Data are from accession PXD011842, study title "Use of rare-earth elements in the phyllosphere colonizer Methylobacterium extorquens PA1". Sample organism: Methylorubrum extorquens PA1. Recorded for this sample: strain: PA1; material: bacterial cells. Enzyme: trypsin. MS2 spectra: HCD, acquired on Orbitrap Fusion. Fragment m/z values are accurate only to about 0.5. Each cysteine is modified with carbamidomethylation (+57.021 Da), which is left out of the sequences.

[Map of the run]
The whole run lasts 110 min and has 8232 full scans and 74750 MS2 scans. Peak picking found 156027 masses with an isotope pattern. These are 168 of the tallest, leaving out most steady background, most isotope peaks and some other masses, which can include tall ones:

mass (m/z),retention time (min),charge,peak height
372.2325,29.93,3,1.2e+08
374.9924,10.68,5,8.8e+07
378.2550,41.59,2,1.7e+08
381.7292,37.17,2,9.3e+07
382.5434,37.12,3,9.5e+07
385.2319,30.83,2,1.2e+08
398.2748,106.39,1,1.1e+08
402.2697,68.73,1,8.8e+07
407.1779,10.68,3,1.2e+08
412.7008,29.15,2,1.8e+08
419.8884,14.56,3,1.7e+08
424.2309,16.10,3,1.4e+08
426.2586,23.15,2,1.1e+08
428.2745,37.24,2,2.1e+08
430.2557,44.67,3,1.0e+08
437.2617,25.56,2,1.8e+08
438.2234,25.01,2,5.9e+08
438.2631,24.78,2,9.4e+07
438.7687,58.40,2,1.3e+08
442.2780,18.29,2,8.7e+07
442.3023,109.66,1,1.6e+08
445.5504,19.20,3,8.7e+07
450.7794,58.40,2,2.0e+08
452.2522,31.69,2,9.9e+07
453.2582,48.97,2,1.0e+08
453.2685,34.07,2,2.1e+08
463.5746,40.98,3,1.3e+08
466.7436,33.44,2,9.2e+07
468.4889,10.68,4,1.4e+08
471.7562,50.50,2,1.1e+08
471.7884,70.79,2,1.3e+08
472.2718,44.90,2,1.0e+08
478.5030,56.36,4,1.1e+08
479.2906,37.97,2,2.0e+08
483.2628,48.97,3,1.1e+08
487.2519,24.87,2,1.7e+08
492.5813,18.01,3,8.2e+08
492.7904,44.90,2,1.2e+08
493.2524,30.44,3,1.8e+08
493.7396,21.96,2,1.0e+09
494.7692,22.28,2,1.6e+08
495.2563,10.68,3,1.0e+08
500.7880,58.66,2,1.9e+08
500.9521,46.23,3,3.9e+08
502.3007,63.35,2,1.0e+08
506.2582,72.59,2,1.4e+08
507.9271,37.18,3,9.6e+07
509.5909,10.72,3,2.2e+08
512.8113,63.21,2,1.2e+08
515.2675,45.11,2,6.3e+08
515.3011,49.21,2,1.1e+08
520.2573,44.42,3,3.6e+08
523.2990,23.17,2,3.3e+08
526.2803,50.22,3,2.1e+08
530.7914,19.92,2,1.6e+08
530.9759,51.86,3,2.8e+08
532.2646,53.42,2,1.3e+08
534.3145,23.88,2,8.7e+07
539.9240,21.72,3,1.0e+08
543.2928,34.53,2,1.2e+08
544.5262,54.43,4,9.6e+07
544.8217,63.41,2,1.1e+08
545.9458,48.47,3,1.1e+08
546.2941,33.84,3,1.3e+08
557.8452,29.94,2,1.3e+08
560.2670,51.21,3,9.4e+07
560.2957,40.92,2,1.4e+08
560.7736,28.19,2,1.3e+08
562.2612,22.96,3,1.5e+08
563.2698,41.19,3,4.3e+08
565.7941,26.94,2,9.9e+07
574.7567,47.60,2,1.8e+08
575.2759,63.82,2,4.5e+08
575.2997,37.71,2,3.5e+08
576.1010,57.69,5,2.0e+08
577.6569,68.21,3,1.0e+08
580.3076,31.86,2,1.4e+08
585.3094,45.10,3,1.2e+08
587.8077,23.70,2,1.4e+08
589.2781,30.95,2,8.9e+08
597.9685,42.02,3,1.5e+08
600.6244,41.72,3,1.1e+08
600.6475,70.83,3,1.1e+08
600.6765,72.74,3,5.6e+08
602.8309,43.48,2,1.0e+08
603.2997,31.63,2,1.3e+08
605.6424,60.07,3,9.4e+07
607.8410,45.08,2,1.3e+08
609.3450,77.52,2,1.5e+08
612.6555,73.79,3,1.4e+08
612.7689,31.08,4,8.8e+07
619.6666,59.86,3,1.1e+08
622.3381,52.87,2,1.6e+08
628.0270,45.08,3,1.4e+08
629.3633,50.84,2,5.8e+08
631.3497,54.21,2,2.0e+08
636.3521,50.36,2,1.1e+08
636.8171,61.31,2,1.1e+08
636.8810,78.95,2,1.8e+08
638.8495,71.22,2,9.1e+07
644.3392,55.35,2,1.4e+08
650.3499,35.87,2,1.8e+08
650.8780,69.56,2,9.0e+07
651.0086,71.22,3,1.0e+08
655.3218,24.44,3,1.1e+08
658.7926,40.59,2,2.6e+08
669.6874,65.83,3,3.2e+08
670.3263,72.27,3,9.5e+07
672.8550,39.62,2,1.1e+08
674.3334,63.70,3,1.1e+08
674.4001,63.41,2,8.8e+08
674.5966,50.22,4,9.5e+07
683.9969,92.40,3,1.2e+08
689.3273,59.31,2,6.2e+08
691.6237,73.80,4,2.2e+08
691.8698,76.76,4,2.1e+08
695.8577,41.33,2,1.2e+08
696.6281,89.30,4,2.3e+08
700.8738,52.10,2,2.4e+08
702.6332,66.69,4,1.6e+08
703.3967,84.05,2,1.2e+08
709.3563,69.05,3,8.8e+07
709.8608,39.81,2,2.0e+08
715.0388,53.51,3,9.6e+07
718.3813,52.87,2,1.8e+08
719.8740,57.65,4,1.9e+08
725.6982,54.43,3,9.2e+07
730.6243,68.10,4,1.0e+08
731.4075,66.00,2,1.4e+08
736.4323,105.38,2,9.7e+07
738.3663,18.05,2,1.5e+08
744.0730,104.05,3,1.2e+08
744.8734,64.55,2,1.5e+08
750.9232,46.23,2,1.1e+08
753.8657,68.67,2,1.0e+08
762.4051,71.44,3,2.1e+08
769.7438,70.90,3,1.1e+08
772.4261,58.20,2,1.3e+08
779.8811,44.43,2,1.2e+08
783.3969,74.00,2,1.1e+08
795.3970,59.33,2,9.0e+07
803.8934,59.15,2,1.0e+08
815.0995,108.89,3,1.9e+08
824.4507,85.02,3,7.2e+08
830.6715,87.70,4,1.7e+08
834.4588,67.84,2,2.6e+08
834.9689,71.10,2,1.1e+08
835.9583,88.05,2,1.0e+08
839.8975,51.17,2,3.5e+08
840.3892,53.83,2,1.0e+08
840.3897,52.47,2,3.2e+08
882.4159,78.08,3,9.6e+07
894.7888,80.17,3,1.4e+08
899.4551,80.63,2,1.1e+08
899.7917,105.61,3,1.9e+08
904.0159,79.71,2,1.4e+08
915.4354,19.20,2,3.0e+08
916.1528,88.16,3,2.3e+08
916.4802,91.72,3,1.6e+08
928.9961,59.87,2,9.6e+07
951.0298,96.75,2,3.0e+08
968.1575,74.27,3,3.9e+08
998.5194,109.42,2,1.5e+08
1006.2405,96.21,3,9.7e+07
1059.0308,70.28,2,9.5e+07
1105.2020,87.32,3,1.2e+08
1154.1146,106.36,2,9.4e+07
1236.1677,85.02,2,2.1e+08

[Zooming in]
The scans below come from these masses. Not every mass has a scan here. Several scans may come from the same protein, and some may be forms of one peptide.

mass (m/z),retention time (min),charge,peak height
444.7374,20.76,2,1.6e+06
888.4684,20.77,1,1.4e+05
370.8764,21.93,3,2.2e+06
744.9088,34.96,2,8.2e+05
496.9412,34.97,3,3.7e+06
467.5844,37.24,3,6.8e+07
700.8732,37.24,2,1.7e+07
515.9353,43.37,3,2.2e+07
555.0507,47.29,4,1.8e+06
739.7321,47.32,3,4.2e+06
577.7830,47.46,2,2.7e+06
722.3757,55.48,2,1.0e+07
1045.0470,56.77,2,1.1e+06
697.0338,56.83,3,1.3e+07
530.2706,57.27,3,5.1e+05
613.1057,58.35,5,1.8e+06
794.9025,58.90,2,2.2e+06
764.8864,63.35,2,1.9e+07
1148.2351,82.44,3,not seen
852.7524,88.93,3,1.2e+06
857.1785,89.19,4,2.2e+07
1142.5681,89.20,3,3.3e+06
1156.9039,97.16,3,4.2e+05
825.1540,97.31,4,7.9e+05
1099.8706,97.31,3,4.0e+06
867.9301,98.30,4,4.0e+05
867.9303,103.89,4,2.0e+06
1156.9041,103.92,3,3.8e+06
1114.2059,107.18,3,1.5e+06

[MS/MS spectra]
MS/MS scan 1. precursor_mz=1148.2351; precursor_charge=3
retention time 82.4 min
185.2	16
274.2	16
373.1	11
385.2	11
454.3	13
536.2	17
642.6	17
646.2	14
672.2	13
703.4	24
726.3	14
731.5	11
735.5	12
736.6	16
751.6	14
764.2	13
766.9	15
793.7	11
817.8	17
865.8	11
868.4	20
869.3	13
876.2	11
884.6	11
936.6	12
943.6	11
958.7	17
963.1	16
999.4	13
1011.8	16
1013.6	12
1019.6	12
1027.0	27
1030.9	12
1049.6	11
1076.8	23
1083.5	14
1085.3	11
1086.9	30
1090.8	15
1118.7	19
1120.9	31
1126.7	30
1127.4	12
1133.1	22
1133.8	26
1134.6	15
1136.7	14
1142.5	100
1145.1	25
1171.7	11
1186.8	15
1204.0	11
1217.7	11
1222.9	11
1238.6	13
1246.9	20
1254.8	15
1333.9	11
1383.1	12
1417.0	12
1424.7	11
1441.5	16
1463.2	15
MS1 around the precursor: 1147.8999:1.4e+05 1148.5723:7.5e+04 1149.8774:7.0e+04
Fragment matches:
* 185.2 = b2
* 536.2 = b10^2+ or y4
* 735.5 = y7
* 868.4 = y18^2+
* 1013.6 = y21^2+
* 1019.6 = b20^2+
* 1076.8 = y10
* 1086.9 = y32^3+
* 1133.8 = y11
* 1186.8 = y24^2+
* 1217.7 = b11
* 1246.9 = y12
* 1333.9 = y13
* 1383.1 = b28^2+
* 1417.0 = b13
Leading candidate: ALEVAEEKEAM[Oxidation]AQFGSADSGASLGDILGAAFNKK isolated at M+1
Confidence in the match: 90%

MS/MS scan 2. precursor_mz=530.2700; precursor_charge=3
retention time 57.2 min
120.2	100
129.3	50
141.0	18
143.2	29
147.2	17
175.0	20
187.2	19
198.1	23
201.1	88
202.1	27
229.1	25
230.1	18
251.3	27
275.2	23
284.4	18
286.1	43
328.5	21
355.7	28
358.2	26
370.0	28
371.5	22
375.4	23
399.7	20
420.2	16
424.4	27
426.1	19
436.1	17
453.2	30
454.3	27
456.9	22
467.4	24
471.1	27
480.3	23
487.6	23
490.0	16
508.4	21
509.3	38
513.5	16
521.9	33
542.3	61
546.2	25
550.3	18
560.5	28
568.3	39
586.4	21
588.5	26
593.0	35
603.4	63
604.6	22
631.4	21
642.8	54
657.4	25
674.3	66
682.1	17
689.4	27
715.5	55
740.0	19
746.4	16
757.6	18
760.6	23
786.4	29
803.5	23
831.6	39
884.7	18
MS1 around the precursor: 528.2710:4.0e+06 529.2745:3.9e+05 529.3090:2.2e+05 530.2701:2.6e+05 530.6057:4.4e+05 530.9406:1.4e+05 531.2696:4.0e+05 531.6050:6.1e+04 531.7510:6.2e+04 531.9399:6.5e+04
Fragment matches: no ion series assigned
Leading candidate: no peptide assigned

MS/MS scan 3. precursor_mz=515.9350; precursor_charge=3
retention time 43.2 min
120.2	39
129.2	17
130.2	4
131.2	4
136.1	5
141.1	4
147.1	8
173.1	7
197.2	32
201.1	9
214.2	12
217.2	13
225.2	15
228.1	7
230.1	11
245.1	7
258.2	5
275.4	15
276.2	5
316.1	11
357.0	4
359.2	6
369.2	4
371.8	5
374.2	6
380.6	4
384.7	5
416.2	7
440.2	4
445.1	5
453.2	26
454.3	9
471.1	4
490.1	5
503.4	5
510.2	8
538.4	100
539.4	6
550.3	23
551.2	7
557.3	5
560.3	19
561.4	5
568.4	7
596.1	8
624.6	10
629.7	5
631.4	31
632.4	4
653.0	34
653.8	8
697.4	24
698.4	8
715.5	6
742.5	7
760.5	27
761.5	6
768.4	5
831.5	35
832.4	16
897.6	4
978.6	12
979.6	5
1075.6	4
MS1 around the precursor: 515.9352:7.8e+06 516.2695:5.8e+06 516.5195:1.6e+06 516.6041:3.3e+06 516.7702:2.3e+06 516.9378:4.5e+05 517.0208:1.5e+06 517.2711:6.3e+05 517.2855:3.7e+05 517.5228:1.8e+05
Fragment matches:
* 120.2 = imm F
* 129.2 = y1-18
* 147.1 = y1
* 214.2 = a2
* 225.2 = b2-17
* 275.4 = y2
* 316.1 = y6^2+
* 416.2 = y8^2+
* 453.2 = b5-18
* 503.4 = y4
* 538.4 = y10^2+
* 550.3 = b6-18
* 551.2 = b6-18 M+1
* 560.3 = y5
* 561.4 = y5 M+1
* 568.4 = b6
* 596.1 = y11^2+
* 624.6 = y12^2+
* 631.4 = y6
* 632.4 = y6 M+1
* 653.0 = y13^2+
* 697.4 = b7-18
* 715.5 = b7
* 760.5 = y7
* 761.5 = y7 M+1
* 768.4 = b8-18
* 831.5 = y8
* 832.4 = y8 M+1
* 978.6 = y9
* 979.6 = y9 M+1
* 1075.6 = y10
Leading candidate: QLGGDPFAEAGEVKK
Confidence in the match: 99%

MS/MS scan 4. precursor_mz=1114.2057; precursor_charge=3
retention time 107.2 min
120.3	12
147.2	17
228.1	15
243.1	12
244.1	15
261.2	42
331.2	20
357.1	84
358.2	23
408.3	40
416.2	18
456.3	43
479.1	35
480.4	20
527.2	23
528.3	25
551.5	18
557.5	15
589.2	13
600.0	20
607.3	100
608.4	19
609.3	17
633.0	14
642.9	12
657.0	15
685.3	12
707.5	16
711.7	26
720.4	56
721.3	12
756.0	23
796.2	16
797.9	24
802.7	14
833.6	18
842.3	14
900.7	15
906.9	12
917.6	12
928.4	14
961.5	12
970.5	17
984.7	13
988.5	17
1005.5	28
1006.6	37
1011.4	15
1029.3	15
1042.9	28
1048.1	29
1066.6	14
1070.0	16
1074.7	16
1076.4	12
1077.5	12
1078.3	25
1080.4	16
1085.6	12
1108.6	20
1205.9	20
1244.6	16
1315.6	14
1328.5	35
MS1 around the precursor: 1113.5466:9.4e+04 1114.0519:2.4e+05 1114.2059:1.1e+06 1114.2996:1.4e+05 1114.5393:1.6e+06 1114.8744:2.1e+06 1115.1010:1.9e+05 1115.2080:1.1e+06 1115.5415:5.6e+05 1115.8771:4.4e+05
Fragment matches:
* 147.2 = y1
* 228.1 = b2
* 261.2 = y2
* 357.1 = b3
* 358.2 = b3 M+1
* 408.3 = y3
* 456.3 = b4
* 479.1 = y4
* 527.2 = b5
* 557.5 = b10^2+
* 607.3 = y6
* 608.4 = y6 M+1
* 720.4 = y7
* 721.3 = y7 M+1
* 796.2 = b14^2+
* 833.6 = y8
* 988.5 = y10-17
* 1005.5 = y10
* 1076.4 = y32^3+
* 1244.6 = b11
* 1315.6 = b12
Leading candidate: [Carbamyl]-ALEVAEEKEAMAQFGSADSGASLGDILGAAFNK
Confidence in the match: 85%

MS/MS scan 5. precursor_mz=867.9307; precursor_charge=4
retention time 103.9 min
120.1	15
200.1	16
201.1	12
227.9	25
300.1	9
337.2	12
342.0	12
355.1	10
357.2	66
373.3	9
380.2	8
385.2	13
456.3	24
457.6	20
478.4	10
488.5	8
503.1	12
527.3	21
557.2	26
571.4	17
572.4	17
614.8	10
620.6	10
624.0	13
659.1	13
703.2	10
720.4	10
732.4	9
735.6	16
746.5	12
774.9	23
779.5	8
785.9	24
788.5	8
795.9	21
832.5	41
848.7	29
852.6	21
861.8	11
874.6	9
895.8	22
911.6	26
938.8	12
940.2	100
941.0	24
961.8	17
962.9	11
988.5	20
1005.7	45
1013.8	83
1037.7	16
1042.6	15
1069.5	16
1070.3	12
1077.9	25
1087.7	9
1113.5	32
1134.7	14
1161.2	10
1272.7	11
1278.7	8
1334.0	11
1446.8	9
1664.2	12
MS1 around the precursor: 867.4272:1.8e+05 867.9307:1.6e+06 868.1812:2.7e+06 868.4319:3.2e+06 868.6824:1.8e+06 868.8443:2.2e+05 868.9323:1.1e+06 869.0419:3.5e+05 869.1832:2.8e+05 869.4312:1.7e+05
Compared with scan 4, this peptide measures about 128.10 Da heavier. Shared peaks include scan 4's b3, b4, b5 and b14^2+. Shifted by that mass: scan 4's y6 to 735.6 (y7 here), y7 to 848.7 (y8 here), y8 to 961.8 (y9 here).
Fragment matches:
* 120.1 = imm F
* 200.1 = a2
* 357.2 = b3
* 456.3 = b4
* 457.6 = b8^2+
* 527.3 = b5
* 624.0 = y12^2+
* 703.2 = y14^2+
* 735.6 = y7
* 774.9 = y16^2+
* 795.9 = b14^2+
* 832.5 = y17^2+
* 848.7 = y8
* 895.8 = y27^3+
* 911.6 = y19^2+
* 938.8 = y28^3+
* 940.2 = y20^2+
* 961.8 = y9
* 962.9 = y9 M+1
* 1013.8 = y21^2+
* 1042.6 = b9
* 1077.9 = y22^2+
* 1113.5 = b10 or y23^2+
* 1278.7 = y26^2+
* 1334.0 = y13 or y27-18^2+
Leading candidate: [Carbamyl]-ALEVAEEKEAMAQFGSADSGASLGDILGAAFNKK
Confidence in the match: 85%

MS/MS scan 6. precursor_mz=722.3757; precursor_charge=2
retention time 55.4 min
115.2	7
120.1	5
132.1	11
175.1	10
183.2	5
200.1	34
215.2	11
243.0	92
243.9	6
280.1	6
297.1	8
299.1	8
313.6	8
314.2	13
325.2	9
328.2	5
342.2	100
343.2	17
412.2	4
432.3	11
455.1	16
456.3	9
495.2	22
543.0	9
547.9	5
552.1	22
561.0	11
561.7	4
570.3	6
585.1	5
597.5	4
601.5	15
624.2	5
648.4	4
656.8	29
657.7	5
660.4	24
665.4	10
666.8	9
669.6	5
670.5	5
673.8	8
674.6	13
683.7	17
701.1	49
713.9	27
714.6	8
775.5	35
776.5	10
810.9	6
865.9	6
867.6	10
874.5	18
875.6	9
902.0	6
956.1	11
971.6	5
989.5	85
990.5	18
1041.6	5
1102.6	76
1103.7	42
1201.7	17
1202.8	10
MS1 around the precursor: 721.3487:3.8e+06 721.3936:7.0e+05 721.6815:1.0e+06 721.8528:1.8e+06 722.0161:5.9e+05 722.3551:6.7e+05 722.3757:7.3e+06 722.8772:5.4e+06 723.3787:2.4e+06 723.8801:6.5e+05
Fragment matches:
* 115.2 = b1
* 175.1 = y1
* 215.2 = a2
* 243.0 = b2
* 314.2 = a3
* 325.2 = b3-17
* 342.2 = b3
* 432.3 = y3
* 495.2 = y8^2+
* 543.0 = y9-18^2+
* 570.3 = b5
* 601.5 = y10^2+
* 660.4 = y5
* 665.4 = y11^2+
* 669.6 = b6
* 775.5 = y6
* 776.5 = y6 M+1
* 874.5 = y7
* 875.6 = y7 M+1
* 971.6 = y8-18
* 989.5 = y8
* 990.5 = y8 M+1
* 1102.6 = y9
* 1103.7 = y9 M+1
* 1201.7 = y10
* 1202.8 = y10 M+1
Leading candidate: [Carbamyl]-AQVLDVDVEKER
Confidence in the match: 90%

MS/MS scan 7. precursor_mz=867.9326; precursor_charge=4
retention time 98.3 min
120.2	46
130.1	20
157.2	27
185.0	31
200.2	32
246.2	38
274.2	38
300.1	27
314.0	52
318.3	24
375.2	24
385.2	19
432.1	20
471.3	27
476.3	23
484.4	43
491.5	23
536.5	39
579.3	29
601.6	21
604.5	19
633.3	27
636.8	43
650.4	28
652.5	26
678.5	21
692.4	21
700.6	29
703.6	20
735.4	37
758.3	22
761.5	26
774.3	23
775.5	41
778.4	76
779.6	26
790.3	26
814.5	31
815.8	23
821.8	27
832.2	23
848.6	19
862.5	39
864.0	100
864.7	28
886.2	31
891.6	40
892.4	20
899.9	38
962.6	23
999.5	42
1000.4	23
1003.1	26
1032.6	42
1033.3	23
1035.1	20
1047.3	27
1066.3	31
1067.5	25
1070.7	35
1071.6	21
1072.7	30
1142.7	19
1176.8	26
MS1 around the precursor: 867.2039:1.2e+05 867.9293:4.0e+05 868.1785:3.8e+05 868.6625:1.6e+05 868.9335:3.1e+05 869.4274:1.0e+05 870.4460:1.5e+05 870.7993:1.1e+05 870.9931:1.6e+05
Fragment matches:
* 120.2 = imm F
* 130.1 = y1-17
* 157.2 = a2
* 185.0 = b2
* 314.0 = b3
* 318.3 = y2
* 432.1 = y3
* 484.4 = b5
* 579.3 = y4
* 601.6 = b11^2+
* 633.3 = y5-17
* 636.8 = b12^2+
* 650.4 = y5
* 761.5 = y7-17
* 778.4 = y7
* 779.6 = y7 M+1
* 891.6 = y8
* 892.4 = y8 M+1
* 999.5 = b9
* 1000.4 = b9 M+1
* 1035.1 = y21^2+
* 1047.3 = b21^2+
* 1070.7 = b10
* 1071.6 = b10 M+1
* 1176.8 = y11
Leading candidate: ALEVAEEKEAMAQFGSADSGASLGDILGAAFNK[Carbamyl]K
Confidence in the match: 90%

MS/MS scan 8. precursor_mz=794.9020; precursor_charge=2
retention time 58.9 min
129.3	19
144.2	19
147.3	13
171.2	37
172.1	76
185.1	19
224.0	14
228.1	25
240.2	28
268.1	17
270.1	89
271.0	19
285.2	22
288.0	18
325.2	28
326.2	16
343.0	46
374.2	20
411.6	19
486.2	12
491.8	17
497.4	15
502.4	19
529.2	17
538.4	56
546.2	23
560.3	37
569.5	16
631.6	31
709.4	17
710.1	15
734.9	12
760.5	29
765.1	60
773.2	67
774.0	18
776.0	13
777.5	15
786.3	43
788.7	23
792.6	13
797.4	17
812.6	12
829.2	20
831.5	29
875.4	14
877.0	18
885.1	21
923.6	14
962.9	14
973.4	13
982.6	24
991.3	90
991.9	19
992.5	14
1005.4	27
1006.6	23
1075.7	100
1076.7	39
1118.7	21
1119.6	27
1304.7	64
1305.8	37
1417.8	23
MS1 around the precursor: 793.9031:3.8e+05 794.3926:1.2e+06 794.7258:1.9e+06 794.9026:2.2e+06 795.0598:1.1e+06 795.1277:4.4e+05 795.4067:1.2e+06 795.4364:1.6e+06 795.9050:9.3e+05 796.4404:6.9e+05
Compared with scan 3, this peptide measures about 43.01 Da heavier. Recurring here: scan 3's y1, y5, y6, y7, y8, y10 and y10^2+.
Fragment matches:
* 144.2 = a1
* 147.3 = y1
* 172.1 = b1
* 268.1 = b2-17
* 285.2 = b2
* 325.2 = b3-17
* 497.4 = b5-17
* 538.4 = y10^2+
* 560.3 = y5
* 631.6 = y6
* 709.4 = y14^2+
* 760.5 = y7
* 786.3 = precursor-18^2+
* 831.5 = y8
* 1075.7 = y10
* 1076.7 = y10 M+1
* 1304.7 = y13
* 1305.8 = y13 M+1
* 1417.8 = y14
Leading candidate: [Carbamyl]-QLGGDPFAEAGEVKK
Confidence in the match: 80%

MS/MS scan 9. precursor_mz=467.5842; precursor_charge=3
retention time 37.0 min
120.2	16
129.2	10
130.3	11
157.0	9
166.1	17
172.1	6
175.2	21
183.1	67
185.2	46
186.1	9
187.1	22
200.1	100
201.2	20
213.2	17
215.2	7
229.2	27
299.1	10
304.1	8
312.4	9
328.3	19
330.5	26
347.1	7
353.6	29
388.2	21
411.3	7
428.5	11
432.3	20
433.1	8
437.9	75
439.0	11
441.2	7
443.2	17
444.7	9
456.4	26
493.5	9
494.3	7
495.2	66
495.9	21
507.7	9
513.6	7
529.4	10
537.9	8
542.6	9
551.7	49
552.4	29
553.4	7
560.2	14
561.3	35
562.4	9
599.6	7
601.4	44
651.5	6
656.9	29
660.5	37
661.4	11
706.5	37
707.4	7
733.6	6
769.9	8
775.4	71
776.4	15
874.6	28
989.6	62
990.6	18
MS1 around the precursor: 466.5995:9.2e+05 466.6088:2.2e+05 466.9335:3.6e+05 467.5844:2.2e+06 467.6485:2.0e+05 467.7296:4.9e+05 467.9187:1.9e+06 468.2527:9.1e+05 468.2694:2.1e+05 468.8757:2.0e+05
Against scan 6, the neutral mass is about 43.01 Da lighter. The peaks in common include that scan's y1, y3, y5, y6, y7, y8, y8^2+ and y10^2+. Shifted by that mass: scan 6's b2 to 200.1, b3 to 299.1.
Fragment matches:
* 172.1 = a2
* 175.2 = y1
* 183.1 = b2-17
* 200.1 = b2
* 299.1 = b3
* 388.2 = y6^2+
* 432.3 = y3
* 433.1 = y3 M+1
* 437.9 = y7^2+
* 495.2 = y8^2+
* 551.7 = y9^2+
* 561.3 = y4
* 562.4 = y4 M+1
* 601.4 = y10^2+
* 660.5 = y5
* 661.4 = y5 M+1
* 775.4 = y6
* 776.4 = y6 M+1
* 874.6 = y7
* 989.6 = y8
* 990.6 = y8 M+1
Leading candidate: AQVLDVDVEKER
Confidence in the match: 99%

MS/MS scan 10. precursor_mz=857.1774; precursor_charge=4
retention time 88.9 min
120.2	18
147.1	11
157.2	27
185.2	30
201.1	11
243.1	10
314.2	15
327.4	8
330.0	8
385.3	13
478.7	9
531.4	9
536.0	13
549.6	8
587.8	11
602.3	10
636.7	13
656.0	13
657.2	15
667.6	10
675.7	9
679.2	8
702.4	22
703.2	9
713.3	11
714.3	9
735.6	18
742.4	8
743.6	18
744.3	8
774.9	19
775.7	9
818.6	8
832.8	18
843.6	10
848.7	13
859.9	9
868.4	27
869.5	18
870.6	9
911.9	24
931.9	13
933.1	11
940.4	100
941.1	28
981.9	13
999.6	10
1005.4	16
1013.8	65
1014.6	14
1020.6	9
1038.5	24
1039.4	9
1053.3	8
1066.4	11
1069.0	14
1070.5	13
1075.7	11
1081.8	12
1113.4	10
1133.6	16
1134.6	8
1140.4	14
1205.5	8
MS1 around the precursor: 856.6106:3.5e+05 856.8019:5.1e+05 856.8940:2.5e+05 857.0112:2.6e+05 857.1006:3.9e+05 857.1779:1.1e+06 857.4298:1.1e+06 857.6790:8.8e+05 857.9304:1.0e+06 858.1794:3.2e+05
Compared with scan 5, the neutral mass is about 43.01 Da lighter. Recurring here: that scan's y7, y17^2+, y19^2+, y20^2+ and y21^2+. Moved by the same mass: scan 5's b3 to 314.2, b9 to 999.6.
Fragment matches:
* 120.2 = imm F
* 147.1 = y1
* 157.2 = a2
* 185.2 = b2
* 314.2 = b3
* 385.3 = a4
* 536.0 = b10^2+
* 667.6 = y13^2+
* 735.6 = y7
* 742.4 = b7
* 832.8 = y17^2+
* 868.4 = y18^2+
* 911.9 = y19^2+
* 940.4 = y20^2+
* 999.6 = b9
* 1013.8 = y21^2+
* 1053.3 = b10-17
* 1070.5 = b10
* 1133.6 = y11
* 1134.6 = y11 M+1
Leading candidate: ALEVAEEKEAMAQFGSADSGASLGDILGAAFNKK
Confidence in the match: 99%

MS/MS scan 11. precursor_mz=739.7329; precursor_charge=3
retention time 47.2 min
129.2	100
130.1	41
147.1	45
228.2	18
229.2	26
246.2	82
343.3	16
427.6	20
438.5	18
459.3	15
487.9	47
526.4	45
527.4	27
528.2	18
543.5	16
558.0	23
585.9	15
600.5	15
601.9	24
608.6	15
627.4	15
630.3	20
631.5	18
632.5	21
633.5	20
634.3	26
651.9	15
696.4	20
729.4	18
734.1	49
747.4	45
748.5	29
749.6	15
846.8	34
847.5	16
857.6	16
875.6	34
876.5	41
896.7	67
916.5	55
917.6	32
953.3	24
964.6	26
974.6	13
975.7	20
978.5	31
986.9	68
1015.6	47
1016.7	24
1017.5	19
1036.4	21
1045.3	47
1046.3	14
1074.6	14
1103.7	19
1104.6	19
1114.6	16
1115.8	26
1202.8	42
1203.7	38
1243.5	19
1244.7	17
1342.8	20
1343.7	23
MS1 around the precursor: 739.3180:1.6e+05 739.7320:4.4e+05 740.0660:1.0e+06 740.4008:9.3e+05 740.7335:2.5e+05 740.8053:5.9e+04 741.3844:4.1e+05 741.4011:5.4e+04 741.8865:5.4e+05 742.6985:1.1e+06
Fragment matches:
* 147.1 = y1
* 228.2 = y2-18
* 229.2 = y2-17
* 246.2 = y2
* 438.5 = y8^2+
* 487.9 = y9^2+
* 526.4 = b5
* 543.5 = y10-18^2+
* 558.0 = b10^2+
* 601.9 = y11^2+
* 627.4 = b6
* 632.5 = y6
* 729.4 = y7-18
* 734.1 = precursor-18^3+
* 747.4 = y7
* 748.5 = y7 M+1
* 846.8 = y15^2+
* 875.6 = y8
* 916.5 = b8
* 917.6 = b8 M+1
* 974.6 = y9
* 986.9 = b18^2+
* 1015.6 = b9
* 1045.3 = y19^2+
* 1103.7 = y10
* 1114.6 = b10
* 1202.8 = y11
* 1203.7 = y11 M+1
* 1243.5 = b11
* 1244.7 = b11 M+1
* 1342.8 = b12
Leading candidate: KGQIVTCEVVEVKDSGLEVK
Confidence in the match: 99%

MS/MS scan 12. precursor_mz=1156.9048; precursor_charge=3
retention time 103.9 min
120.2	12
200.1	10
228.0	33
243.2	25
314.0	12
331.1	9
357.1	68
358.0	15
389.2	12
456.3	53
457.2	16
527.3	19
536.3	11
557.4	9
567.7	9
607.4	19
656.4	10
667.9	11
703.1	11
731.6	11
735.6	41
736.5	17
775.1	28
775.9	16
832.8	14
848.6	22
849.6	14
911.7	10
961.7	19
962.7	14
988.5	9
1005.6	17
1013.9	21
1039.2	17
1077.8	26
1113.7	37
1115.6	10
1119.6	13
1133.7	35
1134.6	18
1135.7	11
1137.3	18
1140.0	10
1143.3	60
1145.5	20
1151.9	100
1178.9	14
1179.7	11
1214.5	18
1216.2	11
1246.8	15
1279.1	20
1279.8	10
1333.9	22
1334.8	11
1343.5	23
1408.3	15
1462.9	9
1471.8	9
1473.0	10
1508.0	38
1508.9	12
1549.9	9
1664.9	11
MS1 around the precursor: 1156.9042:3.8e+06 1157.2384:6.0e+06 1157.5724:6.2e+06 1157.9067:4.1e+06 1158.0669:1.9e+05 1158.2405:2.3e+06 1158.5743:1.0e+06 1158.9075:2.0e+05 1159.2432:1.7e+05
The same neutral mass as scan 5, in a different charge state and at about the same time. Recurring here: scan 5's y9, y14^2+, y16^2+, y17^2+, y19^2+, y21^2+, y22^2+ and y26^2+.
Fragment matches:
* 120.2 = imm F
* 200.1 = a2
* 228.0 = b2
* 357.1 = b3
* 358.0 = b3 M+1
* 389.2 = y3
* 456.3 = b4
* 457.2 = b4 M+1
* 527.3 = b5
* 536.3 = y4
* 557.4 = b10^2+
* 567.7 = y11^2+
* 607.4 = y5
* 656.4 = b6
* 703.1 = y14^2+
* 731.6 = y15^2+
* 735.6 = y7
* 736.5 = y7 M+1
* 775.1 = y16^2+
* 832.8 = y17^2+
* 848.6 = y8
* 849.6 = y8 M+1
* 911.7 = y19^2+
* 961.7 = y9
* 962.7 = y9 M+1
* 1013.9 = y21^2+
* 1077.8 = y22^2+
* 1115.6 = y11-18
* 1133.7 = y11
* 1134.6 = y11 M+1
* 1178.9 = y24^2+
* 1214.5 = y25^2+
* 1246.8 = y12
* 1279.1 = y26^2+
* 1333.9 = y13
* 1334.8 = y13 M+1
* 1462.9 = y29-18^2+
* 1471.8 = y29^2+
Leading candidate: [Carbamyl]-ALEVAEEKEAMAQFGSADSGASLGDILGAAFNKK
Confidence in the match: 85%

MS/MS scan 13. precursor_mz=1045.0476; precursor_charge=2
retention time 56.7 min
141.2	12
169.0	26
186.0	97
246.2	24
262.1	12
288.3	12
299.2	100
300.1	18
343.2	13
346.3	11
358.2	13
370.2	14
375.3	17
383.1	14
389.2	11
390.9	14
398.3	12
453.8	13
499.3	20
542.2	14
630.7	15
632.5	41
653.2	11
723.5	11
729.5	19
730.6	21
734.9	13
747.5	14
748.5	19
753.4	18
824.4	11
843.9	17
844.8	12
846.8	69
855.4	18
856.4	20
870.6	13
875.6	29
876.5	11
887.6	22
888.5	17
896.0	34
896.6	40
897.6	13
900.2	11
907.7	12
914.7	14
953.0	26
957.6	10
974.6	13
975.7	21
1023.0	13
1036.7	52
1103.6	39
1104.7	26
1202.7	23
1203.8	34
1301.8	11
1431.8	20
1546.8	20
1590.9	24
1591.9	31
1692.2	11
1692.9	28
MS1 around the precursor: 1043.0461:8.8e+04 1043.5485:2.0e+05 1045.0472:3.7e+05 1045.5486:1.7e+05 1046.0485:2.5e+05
Compared with scan 11, the neutral mass is about 128.10 Da lighter. Recurring here: that scan's y2, y6, y7, y8, y9, y10, y11 and y15^2+. Shifted by that mass: scan 11's b5 to 398.3 (b4 here), b6 to 499.3 (b5 here), b9 to 887.6 (b8 here).
Fragment matches:
* 169.0 = b2-17
* 186.0 = b2
* 246.2 = y2
* 299.2 = b3
* 358.2 = y3-17
* 370.2 = a4
* 375.3 = y3
* 398.3 = b4
* 499.3 = b5
* 632.5 = y6
* 729.5 = y7-18 or b13^2+
* 747.5 = y7
* 846.8 = y15^2+
* 870.6 = b8-17
* 875.6 = y8
* 876.5 = y8 M+1
* 887.6 = b8
* 896.0 = y16^2+
* 957.6 = y9-17
* 974.6 = y9
* 1103.6 = y10
* 1104.7 = y10 M+1
* 1202.7 = y11
* 1301.8 = y12
* 1590.9 = y14
Leading candidate: GQIVTCEVVEVKDSGLEVK
Confidence in the match: 99%

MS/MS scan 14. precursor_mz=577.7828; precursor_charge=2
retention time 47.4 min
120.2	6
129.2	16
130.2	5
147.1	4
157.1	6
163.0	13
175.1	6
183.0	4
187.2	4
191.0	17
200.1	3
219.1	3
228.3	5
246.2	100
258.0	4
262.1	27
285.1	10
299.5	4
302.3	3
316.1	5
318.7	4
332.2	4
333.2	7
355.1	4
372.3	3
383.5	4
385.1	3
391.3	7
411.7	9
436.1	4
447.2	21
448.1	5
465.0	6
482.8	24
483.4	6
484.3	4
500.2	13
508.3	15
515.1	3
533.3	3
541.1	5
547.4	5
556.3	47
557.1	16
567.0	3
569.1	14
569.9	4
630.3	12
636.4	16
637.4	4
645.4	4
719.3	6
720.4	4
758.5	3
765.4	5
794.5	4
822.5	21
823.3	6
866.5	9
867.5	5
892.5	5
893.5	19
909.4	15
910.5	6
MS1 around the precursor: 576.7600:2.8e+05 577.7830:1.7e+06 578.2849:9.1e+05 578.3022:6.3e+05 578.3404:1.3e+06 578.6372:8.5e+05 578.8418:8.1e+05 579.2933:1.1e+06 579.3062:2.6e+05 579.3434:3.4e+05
Fragment matches:
* 120.2 = imm F
* 157.1 = y1-18
* 163.0 = a1
* 191.0 = b1
* 228.3 = y2-18
* 246.2 = y2
* 262.1 = b2
* 333.2 = b3
* 372.3 = b4-18
* 411.7 = y7^2+
* 447.2 = y8^2+
* 482.8 = y9^2+
* 508.3 = y4
* 569.1 = precursor-18^2+
* 630.3 = b6-17
* 636.4 = y5
* 637.4 = y5 M+1
* 765.4 = y6
* 794.5 = b7
* 822.5 = y7
* 893.5 = y8
* 909.4 = b8
* 910.5 = b8 M+1
Leading candidate: [Carbamyl]-FAAGEKFDAR
Confidence in the match: 85%

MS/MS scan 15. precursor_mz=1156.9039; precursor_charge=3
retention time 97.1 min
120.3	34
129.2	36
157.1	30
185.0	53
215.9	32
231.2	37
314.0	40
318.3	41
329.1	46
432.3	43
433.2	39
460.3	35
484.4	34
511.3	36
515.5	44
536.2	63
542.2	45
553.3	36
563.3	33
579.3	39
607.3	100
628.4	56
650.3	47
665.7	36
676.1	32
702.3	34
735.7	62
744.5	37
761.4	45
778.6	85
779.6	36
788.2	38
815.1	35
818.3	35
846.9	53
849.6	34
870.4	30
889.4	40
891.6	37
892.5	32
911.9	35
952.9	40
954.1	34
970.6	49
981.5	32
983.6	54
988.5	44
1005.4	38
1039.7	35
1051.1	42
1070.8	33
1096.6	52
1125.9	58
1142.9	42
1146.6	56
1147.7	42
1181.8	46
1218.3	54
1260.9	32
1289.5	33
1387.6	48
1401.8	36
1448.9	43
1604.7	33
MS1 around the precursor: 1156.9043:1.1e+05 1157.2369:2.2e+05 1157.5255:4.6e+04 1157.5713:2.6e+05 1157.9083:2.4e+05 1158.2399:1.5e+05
Fragment matches:
* 120.3 = imm F
* 129.2 = y1-18
* 157.1 = a2
* 185.0 = b2
* 314.0 = b3
* 318.3 = y2
* 432.3 = y3
* 484.4 = b5
* 579.3 = y4
* 650.3 = y5
* 778.6 = y7
* 779.6 = y7 M+1
* 870.4 = b8
* 889.4 = y18^2+
* 891.6 = y8
* 1289.5 = b26^2+ or y12
* 1604.7 = b15
Leading candidate: ALEVAEEKEAMAQFGSADSGASLGDILGAAFNK[Carbamyl]K
Confidence in the match: 40%

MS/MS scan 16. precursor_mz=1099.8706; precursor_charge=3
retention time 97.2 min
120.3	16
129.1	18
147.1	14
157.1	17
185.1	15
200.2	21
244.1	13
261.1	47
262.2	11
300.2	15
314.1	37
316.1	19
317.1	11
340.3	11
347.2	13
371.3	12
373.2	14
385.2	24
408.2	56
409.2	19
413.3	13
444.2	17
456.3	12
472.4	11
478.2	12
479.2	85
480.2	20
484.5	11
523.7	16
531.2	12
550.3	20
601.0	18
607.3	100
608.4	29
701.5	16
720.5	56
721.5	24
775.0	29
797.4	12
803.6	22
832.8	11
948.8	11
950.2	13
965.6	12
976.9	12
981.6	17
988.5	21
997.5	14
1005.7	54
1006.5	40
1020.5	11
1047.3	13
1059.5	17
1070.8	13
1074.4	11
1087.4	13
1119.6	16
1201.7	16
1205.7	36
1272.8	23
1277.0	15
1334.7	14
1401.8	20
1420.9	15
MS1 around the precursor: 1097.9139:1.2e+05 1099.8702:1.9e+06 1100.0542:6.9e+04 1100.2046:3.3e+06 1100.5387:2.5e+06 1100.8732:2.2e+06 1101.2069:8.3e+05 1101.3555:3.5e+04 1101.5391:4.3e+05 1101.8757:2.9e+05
Compared with scan 4, the neutral mass is about 43.01 Da lighter. The peaks in common include that scan's y1, y2, y3, y4, y6, y7 and y10. Moved by the same mass: that scan's b2 to 185.1, b3 to 314.1, b4 to 413.3, b11 to 1201.7.
Fragment matches:
* 129.1 = y1-18
* 147.1 = y1
* 157.1 = a2
* 185.1 = b2
* 244.1 = y2-17
* 261.1 = y2
* 314.1 = b3
* 408.2 = y3
* 409.2 = y3 M+1
* 413.3 = b4
* 456.3 = a5
* 479.2 = y4
* 480.2 = y4 M+1
* 550.3 = y5
* 607.3 = y6
* 608.4 = y6 M+1
* 720.5 = y7
* 721.5 = y7 M+1
* 981.6 = b9-18
* 1005.7 = y10
* 1006.5 = y10 M+1
* 1047.3 = b21^2+
* 1201.7 = b11
* 1205.7 = y12
* 1420.9 = y15
Leading candidate: ALEVAEEKEAMAQFGSADSGASLGDILGAAFNK
Confidence in the match: 99%

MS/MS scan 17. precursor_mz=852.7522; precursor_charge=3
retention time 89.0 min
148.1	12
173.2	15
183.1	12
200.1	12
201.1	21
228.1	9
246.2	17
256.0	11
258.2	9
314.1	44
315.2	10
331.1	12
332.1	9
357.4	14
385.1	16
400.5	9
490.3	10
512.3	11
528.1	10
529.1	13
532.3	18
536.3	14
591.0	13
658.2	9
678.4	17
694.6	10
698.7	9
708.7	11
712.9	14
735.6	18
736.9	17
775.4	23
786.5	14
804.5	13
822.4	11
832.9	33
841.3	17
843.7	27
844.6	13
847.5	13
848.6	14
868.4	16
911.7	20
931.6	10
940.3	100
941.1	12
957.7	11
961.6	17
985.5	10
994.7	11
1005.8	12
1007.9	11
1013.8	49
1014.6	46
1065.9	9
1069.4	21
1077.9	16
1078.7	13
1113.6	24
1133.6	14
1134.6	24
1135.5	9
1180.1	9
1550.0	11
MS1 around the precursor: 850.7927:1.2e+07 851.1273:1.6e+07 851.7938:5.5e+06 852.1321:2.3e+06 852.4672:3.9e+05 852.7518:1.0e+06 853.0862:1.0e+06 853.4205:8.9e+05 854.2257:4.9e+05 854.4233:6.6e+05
Relative to scan 10, this peptide measures about 869.45 Da lighter. The peaks in common include that scan's y7, y11, y17^2+, y18^2+ and y21^2+. Moved by the same mass: that scan's b10 to 201.1 (b2 here).
Fragment matches:
* 173.2 = a2
* 183.1 = b2-18
* 201.1 = b2
* 258.2 = y2-17
* 314.1 = b3-18
* 385.1 = b4-18
* 536.3 = y4
* 678.4 = y6
* 735.6 = y7
* 775.4 = y16^2+
* 822.4 = b8
* 832.9 = y17^2+
* 848.6 = y8
* 868.4 = y18^2+
* 911.7 = y19^2+ or b19^2+
* 940.3 = y20^2+ or b20^2+
* 961.6 = y9
* 1013.8 = y21^2+
* 1077.9 = y22^2+
* 1133.6 = y11
Leading candidate: EAMAQFGSADSGASLGDILGAAFNKK
Confidence in the match: 99%

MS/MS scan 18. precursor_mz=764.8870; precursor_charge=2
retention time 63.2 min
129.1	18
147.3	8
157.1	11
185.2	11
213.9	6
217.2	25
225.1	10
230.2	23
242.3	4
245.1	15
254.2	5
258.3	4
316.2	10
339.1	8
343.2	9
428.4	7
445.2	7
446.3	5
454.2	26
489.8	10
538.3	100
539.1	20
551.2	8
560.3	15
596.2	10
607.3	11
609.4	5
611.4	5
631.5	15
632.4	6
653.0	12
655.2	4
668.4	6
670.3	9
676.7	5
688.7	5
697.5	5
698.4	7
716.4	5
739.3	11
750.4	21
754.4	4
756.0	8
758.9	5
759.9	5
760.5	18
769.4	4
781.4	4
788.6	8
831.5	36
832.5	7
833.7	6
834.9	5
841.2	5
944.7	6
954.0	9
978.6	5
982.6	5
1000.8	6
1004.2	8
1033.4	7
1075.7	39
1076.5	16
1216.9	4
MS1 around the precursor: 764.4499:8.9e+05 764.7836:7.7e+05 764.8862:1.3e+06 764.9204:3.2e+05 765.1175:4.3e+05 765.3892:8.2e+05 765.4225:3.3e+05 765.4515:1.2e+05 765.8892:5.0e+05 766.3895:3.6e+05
Against scan 3, this peptide measures about 17.02 Da lighter. The peaks in common include that scan's y6, y7, y8, y9, y10, y10^2+, y11^2+ and y13^2+. Shifted by that mass: scan 3's b6 to 551.2, b7 to 698.4.
Fragment matches:
* 129.1 = y1-18
* 147.3 = y1
* 225.1 = b2
* 254.2 = a3
* 258.3 = y2-17
* 339.1 = b4
* 454.2 = b5
* 489.8 = y9^2+
* 538.3 = y10^2+
* 551.2 = b6
* 560.3 = y5
* 596.2 = y11^2+
* 631.5 = y6
* 632.4 = y6 M+1
* 653.0 = y13^2+
* 670.3 = a7
* 698.4 = b7
* 756.0 = precursor-18^2+
* 760.5 = y7
* 769.4 = b8
* 831.5 = y8
* 832.5 = y8 M+1
* 978.6 = y9
* 1075.7 = y10
* 1076.5 = y10 M+1
Leading candidate: [Gln->pyro-Glu]-QLGGDPFAEAGEVKK
Confidence in the match: 99%

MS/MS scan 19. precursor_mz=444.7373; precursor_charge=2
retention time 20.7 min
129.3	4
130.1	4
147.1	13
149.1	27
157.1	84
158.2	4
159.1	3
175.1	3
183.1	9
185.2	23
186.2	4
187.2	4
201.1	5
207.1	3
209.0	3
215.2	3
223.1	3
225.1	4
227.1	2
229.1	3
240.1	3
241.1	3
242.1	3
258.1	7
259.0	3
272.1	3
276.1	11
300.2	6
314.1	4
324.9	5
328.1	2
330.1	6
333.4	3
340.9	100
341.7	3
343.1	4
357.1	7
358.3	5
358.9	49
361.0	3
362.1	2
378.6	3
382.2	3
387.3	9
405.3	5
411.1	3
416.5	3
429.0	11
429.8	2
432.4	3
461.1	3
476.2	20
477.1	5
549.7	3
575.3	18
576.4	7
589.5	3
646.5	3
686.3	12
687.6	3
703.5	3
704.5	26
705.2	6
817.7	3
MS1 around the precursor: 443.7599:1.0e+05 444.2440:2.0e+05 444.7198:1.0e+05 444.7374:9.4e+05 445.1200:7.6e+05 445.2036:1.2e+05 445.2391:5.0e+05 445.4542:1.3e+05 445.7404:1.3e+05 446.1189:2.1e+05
Relative to scan 16, the neutral mass is about 2409.13 Da lighter. Recurring here: that scan's b2, b3 and y1.
Fragment matches:
* 147.1 = y1
* 157.1 = a2
* 185.2 = b2
* 258.1 = y2-18
* 276.1 = y2
* 314.1 = b3
* 387.3 = y3-18
* 405.3 = y3
* 476.2 = y4
* 477.1 = y4 M+1
* 575.3 = y5
* 576.4 = y5 M+1
* 686.3 = y6-18
* 704.5 = y6
Leading candidate: ALEVAEEK
Confidence in the match: 99%

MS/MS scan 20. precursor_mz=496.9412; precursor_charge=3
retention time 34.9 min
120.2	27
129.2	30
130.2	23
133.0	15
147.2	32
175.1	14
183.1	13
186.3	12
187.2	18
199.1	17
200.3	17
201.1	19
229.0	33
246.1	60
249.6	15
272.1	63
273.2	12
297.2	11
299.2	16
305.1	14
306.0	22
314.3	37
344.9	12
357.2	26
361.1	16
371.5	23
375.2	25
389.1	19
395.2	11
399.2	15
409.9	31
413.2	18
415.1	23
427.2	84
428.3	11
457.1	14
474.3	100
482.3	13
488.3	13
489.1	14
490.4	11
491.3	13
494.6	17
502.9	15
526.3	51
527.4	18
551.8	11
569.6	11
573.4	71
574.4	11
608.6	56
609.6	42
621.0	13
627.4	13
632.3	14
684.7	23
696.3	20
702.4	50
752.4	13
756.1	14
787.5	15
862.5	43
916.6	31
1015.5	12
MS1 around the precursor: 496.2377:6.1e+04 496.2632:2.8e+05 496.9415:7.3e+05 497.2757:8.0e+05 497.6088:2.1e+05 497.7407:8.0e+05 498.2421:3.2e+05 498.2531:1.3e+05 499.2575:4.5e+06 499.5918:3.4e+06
Relative to scan 11, this peptide measures about 728.38 Da lighter. Shared peaks include that scan's b5, b6, b8, b9, y1 and y2. Moved by the same mass, divided by the ion's charge: that scan's y10 to 375.2 (y3 here), y11 to 474.3 (y4 here), y15^2+ to 482.3 (y8^2+ here).
Fragment matches:
* 129.2 = y1-18
* 147.2 = y1
* 246.1 = y2
* 297.2 = b3-17
* 314.3 = b3 or b6^2+
* 357.2 = y3-18
* 375.2 = y3
* 427.2 = b4
* 428.3 = b4 M+1
* 474.3 = y4
* 482.3 = y8^2+
* 491.3 = precursor-18^3+
* 526.3 = b5
* 527.4 = b5 M+1
* 573.4 = y5
* 574.4 = y5 M+1
* 627.4 = b6
* 702.4 = y6
* 787.5 = b7
* 862.5 = y7
* 916.6 = b8
* 1015.5 = b9
Leading candidate: KGQIVTCEVVEVK
Confidence in the match: 99%

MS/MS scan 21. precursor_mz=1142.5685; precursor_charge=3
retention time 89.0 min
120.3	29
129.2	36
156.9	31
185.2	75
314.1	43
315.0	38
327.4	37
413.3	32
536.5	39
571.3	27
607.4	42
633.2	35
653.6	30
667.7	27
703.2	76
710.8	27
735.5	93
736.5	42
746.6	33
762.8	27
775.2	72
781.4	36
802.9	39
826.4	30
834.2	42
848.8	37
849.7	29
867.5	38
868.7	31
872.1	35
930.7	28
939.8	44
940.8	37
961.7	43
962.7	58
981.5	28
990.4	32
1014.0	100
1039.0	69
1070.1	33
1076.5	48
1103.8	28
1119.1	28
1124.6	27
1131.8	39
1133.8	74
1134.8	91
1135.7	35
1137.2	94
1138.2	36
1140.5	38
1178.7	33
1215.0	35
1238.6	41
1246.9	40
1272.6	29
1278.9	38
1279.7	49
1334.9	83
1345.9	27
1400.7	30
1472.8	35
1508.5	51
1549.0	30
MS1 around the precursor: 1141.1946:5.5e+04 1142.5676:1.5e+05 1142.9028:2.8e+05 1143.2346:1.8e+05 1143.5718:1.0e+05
The same neutral mass as scan 10, at another charge and at about the same time. The peaks in common include that scan's b2, b3, y7, y11 and y13^2+.
Fragment matches:
* 120.3 = imm F
* 129.2 = y1-18
* 185.2 = b2
* 314.1 = b3
* 413.3 = b4
* 536.5 = y4
* 607.4 = y5
* 667.7 = y13^2+
* 703.2 = y14^2+
* 735.5 = y7
* 736.5 = y7 M+1
* 802.9 = b15^2+
* 930.7 = b18-18^2+
* 939.8 = b18^2+ or y20^2+
* 961.7 = y9
* 981.5 = b9-18
* 1076.5 = y10
* 1119.1 = y33^3+
* 1133.8 = y11
* 1178.7 = y24^2+
* 1246.9 = y12
* 1272.6 = b12
* 1278.9 = y26^2+
* 1345.9 = b27^2+
* 1400.7 = b13
* 1549.0 = y16
Leading candidate: ALEVAEEKEAMAQFGSADSGASLGDILGAAFNKK
Confidence in the match: 98%

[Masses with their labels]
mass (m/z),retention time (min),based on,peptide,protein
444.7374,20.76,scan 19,ALEVAEEK,rpsA
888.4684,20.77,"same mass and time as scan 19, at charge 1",ALEVAEEK,rpsA
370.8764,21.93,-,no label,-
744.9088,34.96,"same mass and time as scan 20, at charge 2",KGQIVTCEVVEVK,rpsA
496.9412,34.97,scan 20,KGQIVTCEVVEVK,rpsA
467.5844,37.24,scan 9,AQVLDVDVEKER,rpsA
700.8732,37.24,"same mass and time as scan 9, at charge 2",AQVLDVDVEKER,rpsA
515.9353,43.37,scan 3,QLGGDPFAEAGEVKK,rpsA
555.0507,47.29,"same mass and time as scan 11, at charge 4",KGQIVTCEVVEVKDSGLEVK,rpsA
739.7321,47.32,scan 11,KGQIVTCEVVEVKDSGLEVK,rpsA
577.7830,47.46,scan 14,[Carbamyl]-FAAGEKFDAR,rpsA
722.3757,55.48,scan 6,[Carbamyl]-AQVLDVDVEKER,rpsA
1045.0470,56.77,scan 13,GQIVTCEVVEVKDSGLEVK,rpsA
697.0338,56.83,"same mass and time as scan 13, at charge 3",GQIVTCEVVEVKDSGLEVK,rpsA
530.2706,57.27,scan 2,no label,-
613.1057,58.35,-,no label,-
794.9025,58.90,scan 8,[Carbamyl]-QLGGDPFAEAGEVKK (uncertain),"rpsA, if the peptide is right"
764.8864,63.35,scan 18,[Gln->pyro-Glu]-QLGGDPFAEAGEVKK,rpsA
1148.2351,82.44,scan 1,ALEVAEEKEAM[Oxidation]AQFGSADSGASLGDILGAAFNKK isolated at M+1,rpsA
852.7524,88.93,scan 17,EAMAQFGSADSGASLGDILGAAFNKK,rpsA
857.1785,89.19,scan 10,ALEVAEEKEAMAQFGSADSGASLGDILGAAFNKK,rpsA
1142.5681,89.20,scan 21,ALEVAEEKEAMAQFGSADSGASLGDILGAAFNKK,rpsA
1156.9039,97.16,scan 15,ALEVAEEKEAMAQFGSADSGASLGDILGAAFNK[Carbamyl]K (only a guess),"rpsA, if the peptide is right"
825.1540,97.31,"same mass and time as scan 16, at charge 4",ALEVAEEKEAMAQFGSADSGASLGDILGAAFNK,rpsA
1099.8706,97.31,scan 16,ALEVAEEKEAMAQFGSADSGASLGDILGAAFNK,rpsA
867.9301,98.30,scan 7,ALEVAEEKEAMAQFGSADSGASLGDILGAAFNK[Carbamyl]K,rpsA
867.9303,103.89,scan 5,[Carbamyl]-ALEVAEEKEAMAQFGSADSGASLGDILGAAFNKK,rpsA
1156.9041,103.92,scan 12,[Carbamyl]-ALEVAEEKEAMAQFGSADSGASLGDILGAAFNKK,rpsA
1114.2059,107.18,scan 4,[Carbamyl]-ALEVAEEKEAMAQFGSADSGASLGDILGAAFNK,rpsA

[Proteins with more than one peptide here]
- Scans 1, 3, 4, 5, 6, 7, 9, 10, 11, 12, 13, 14, 16, 17, 18, 19, 20 and 21: 10 peptides of 30S ribosomal protein S1 (rpsA, A0A1S1P200, Methylorubrum extorquens). These scans cover residues 427-438, 445-478, 505-514 and 531-564 of its 570 residues. Scans 8 and 15 may belong here too.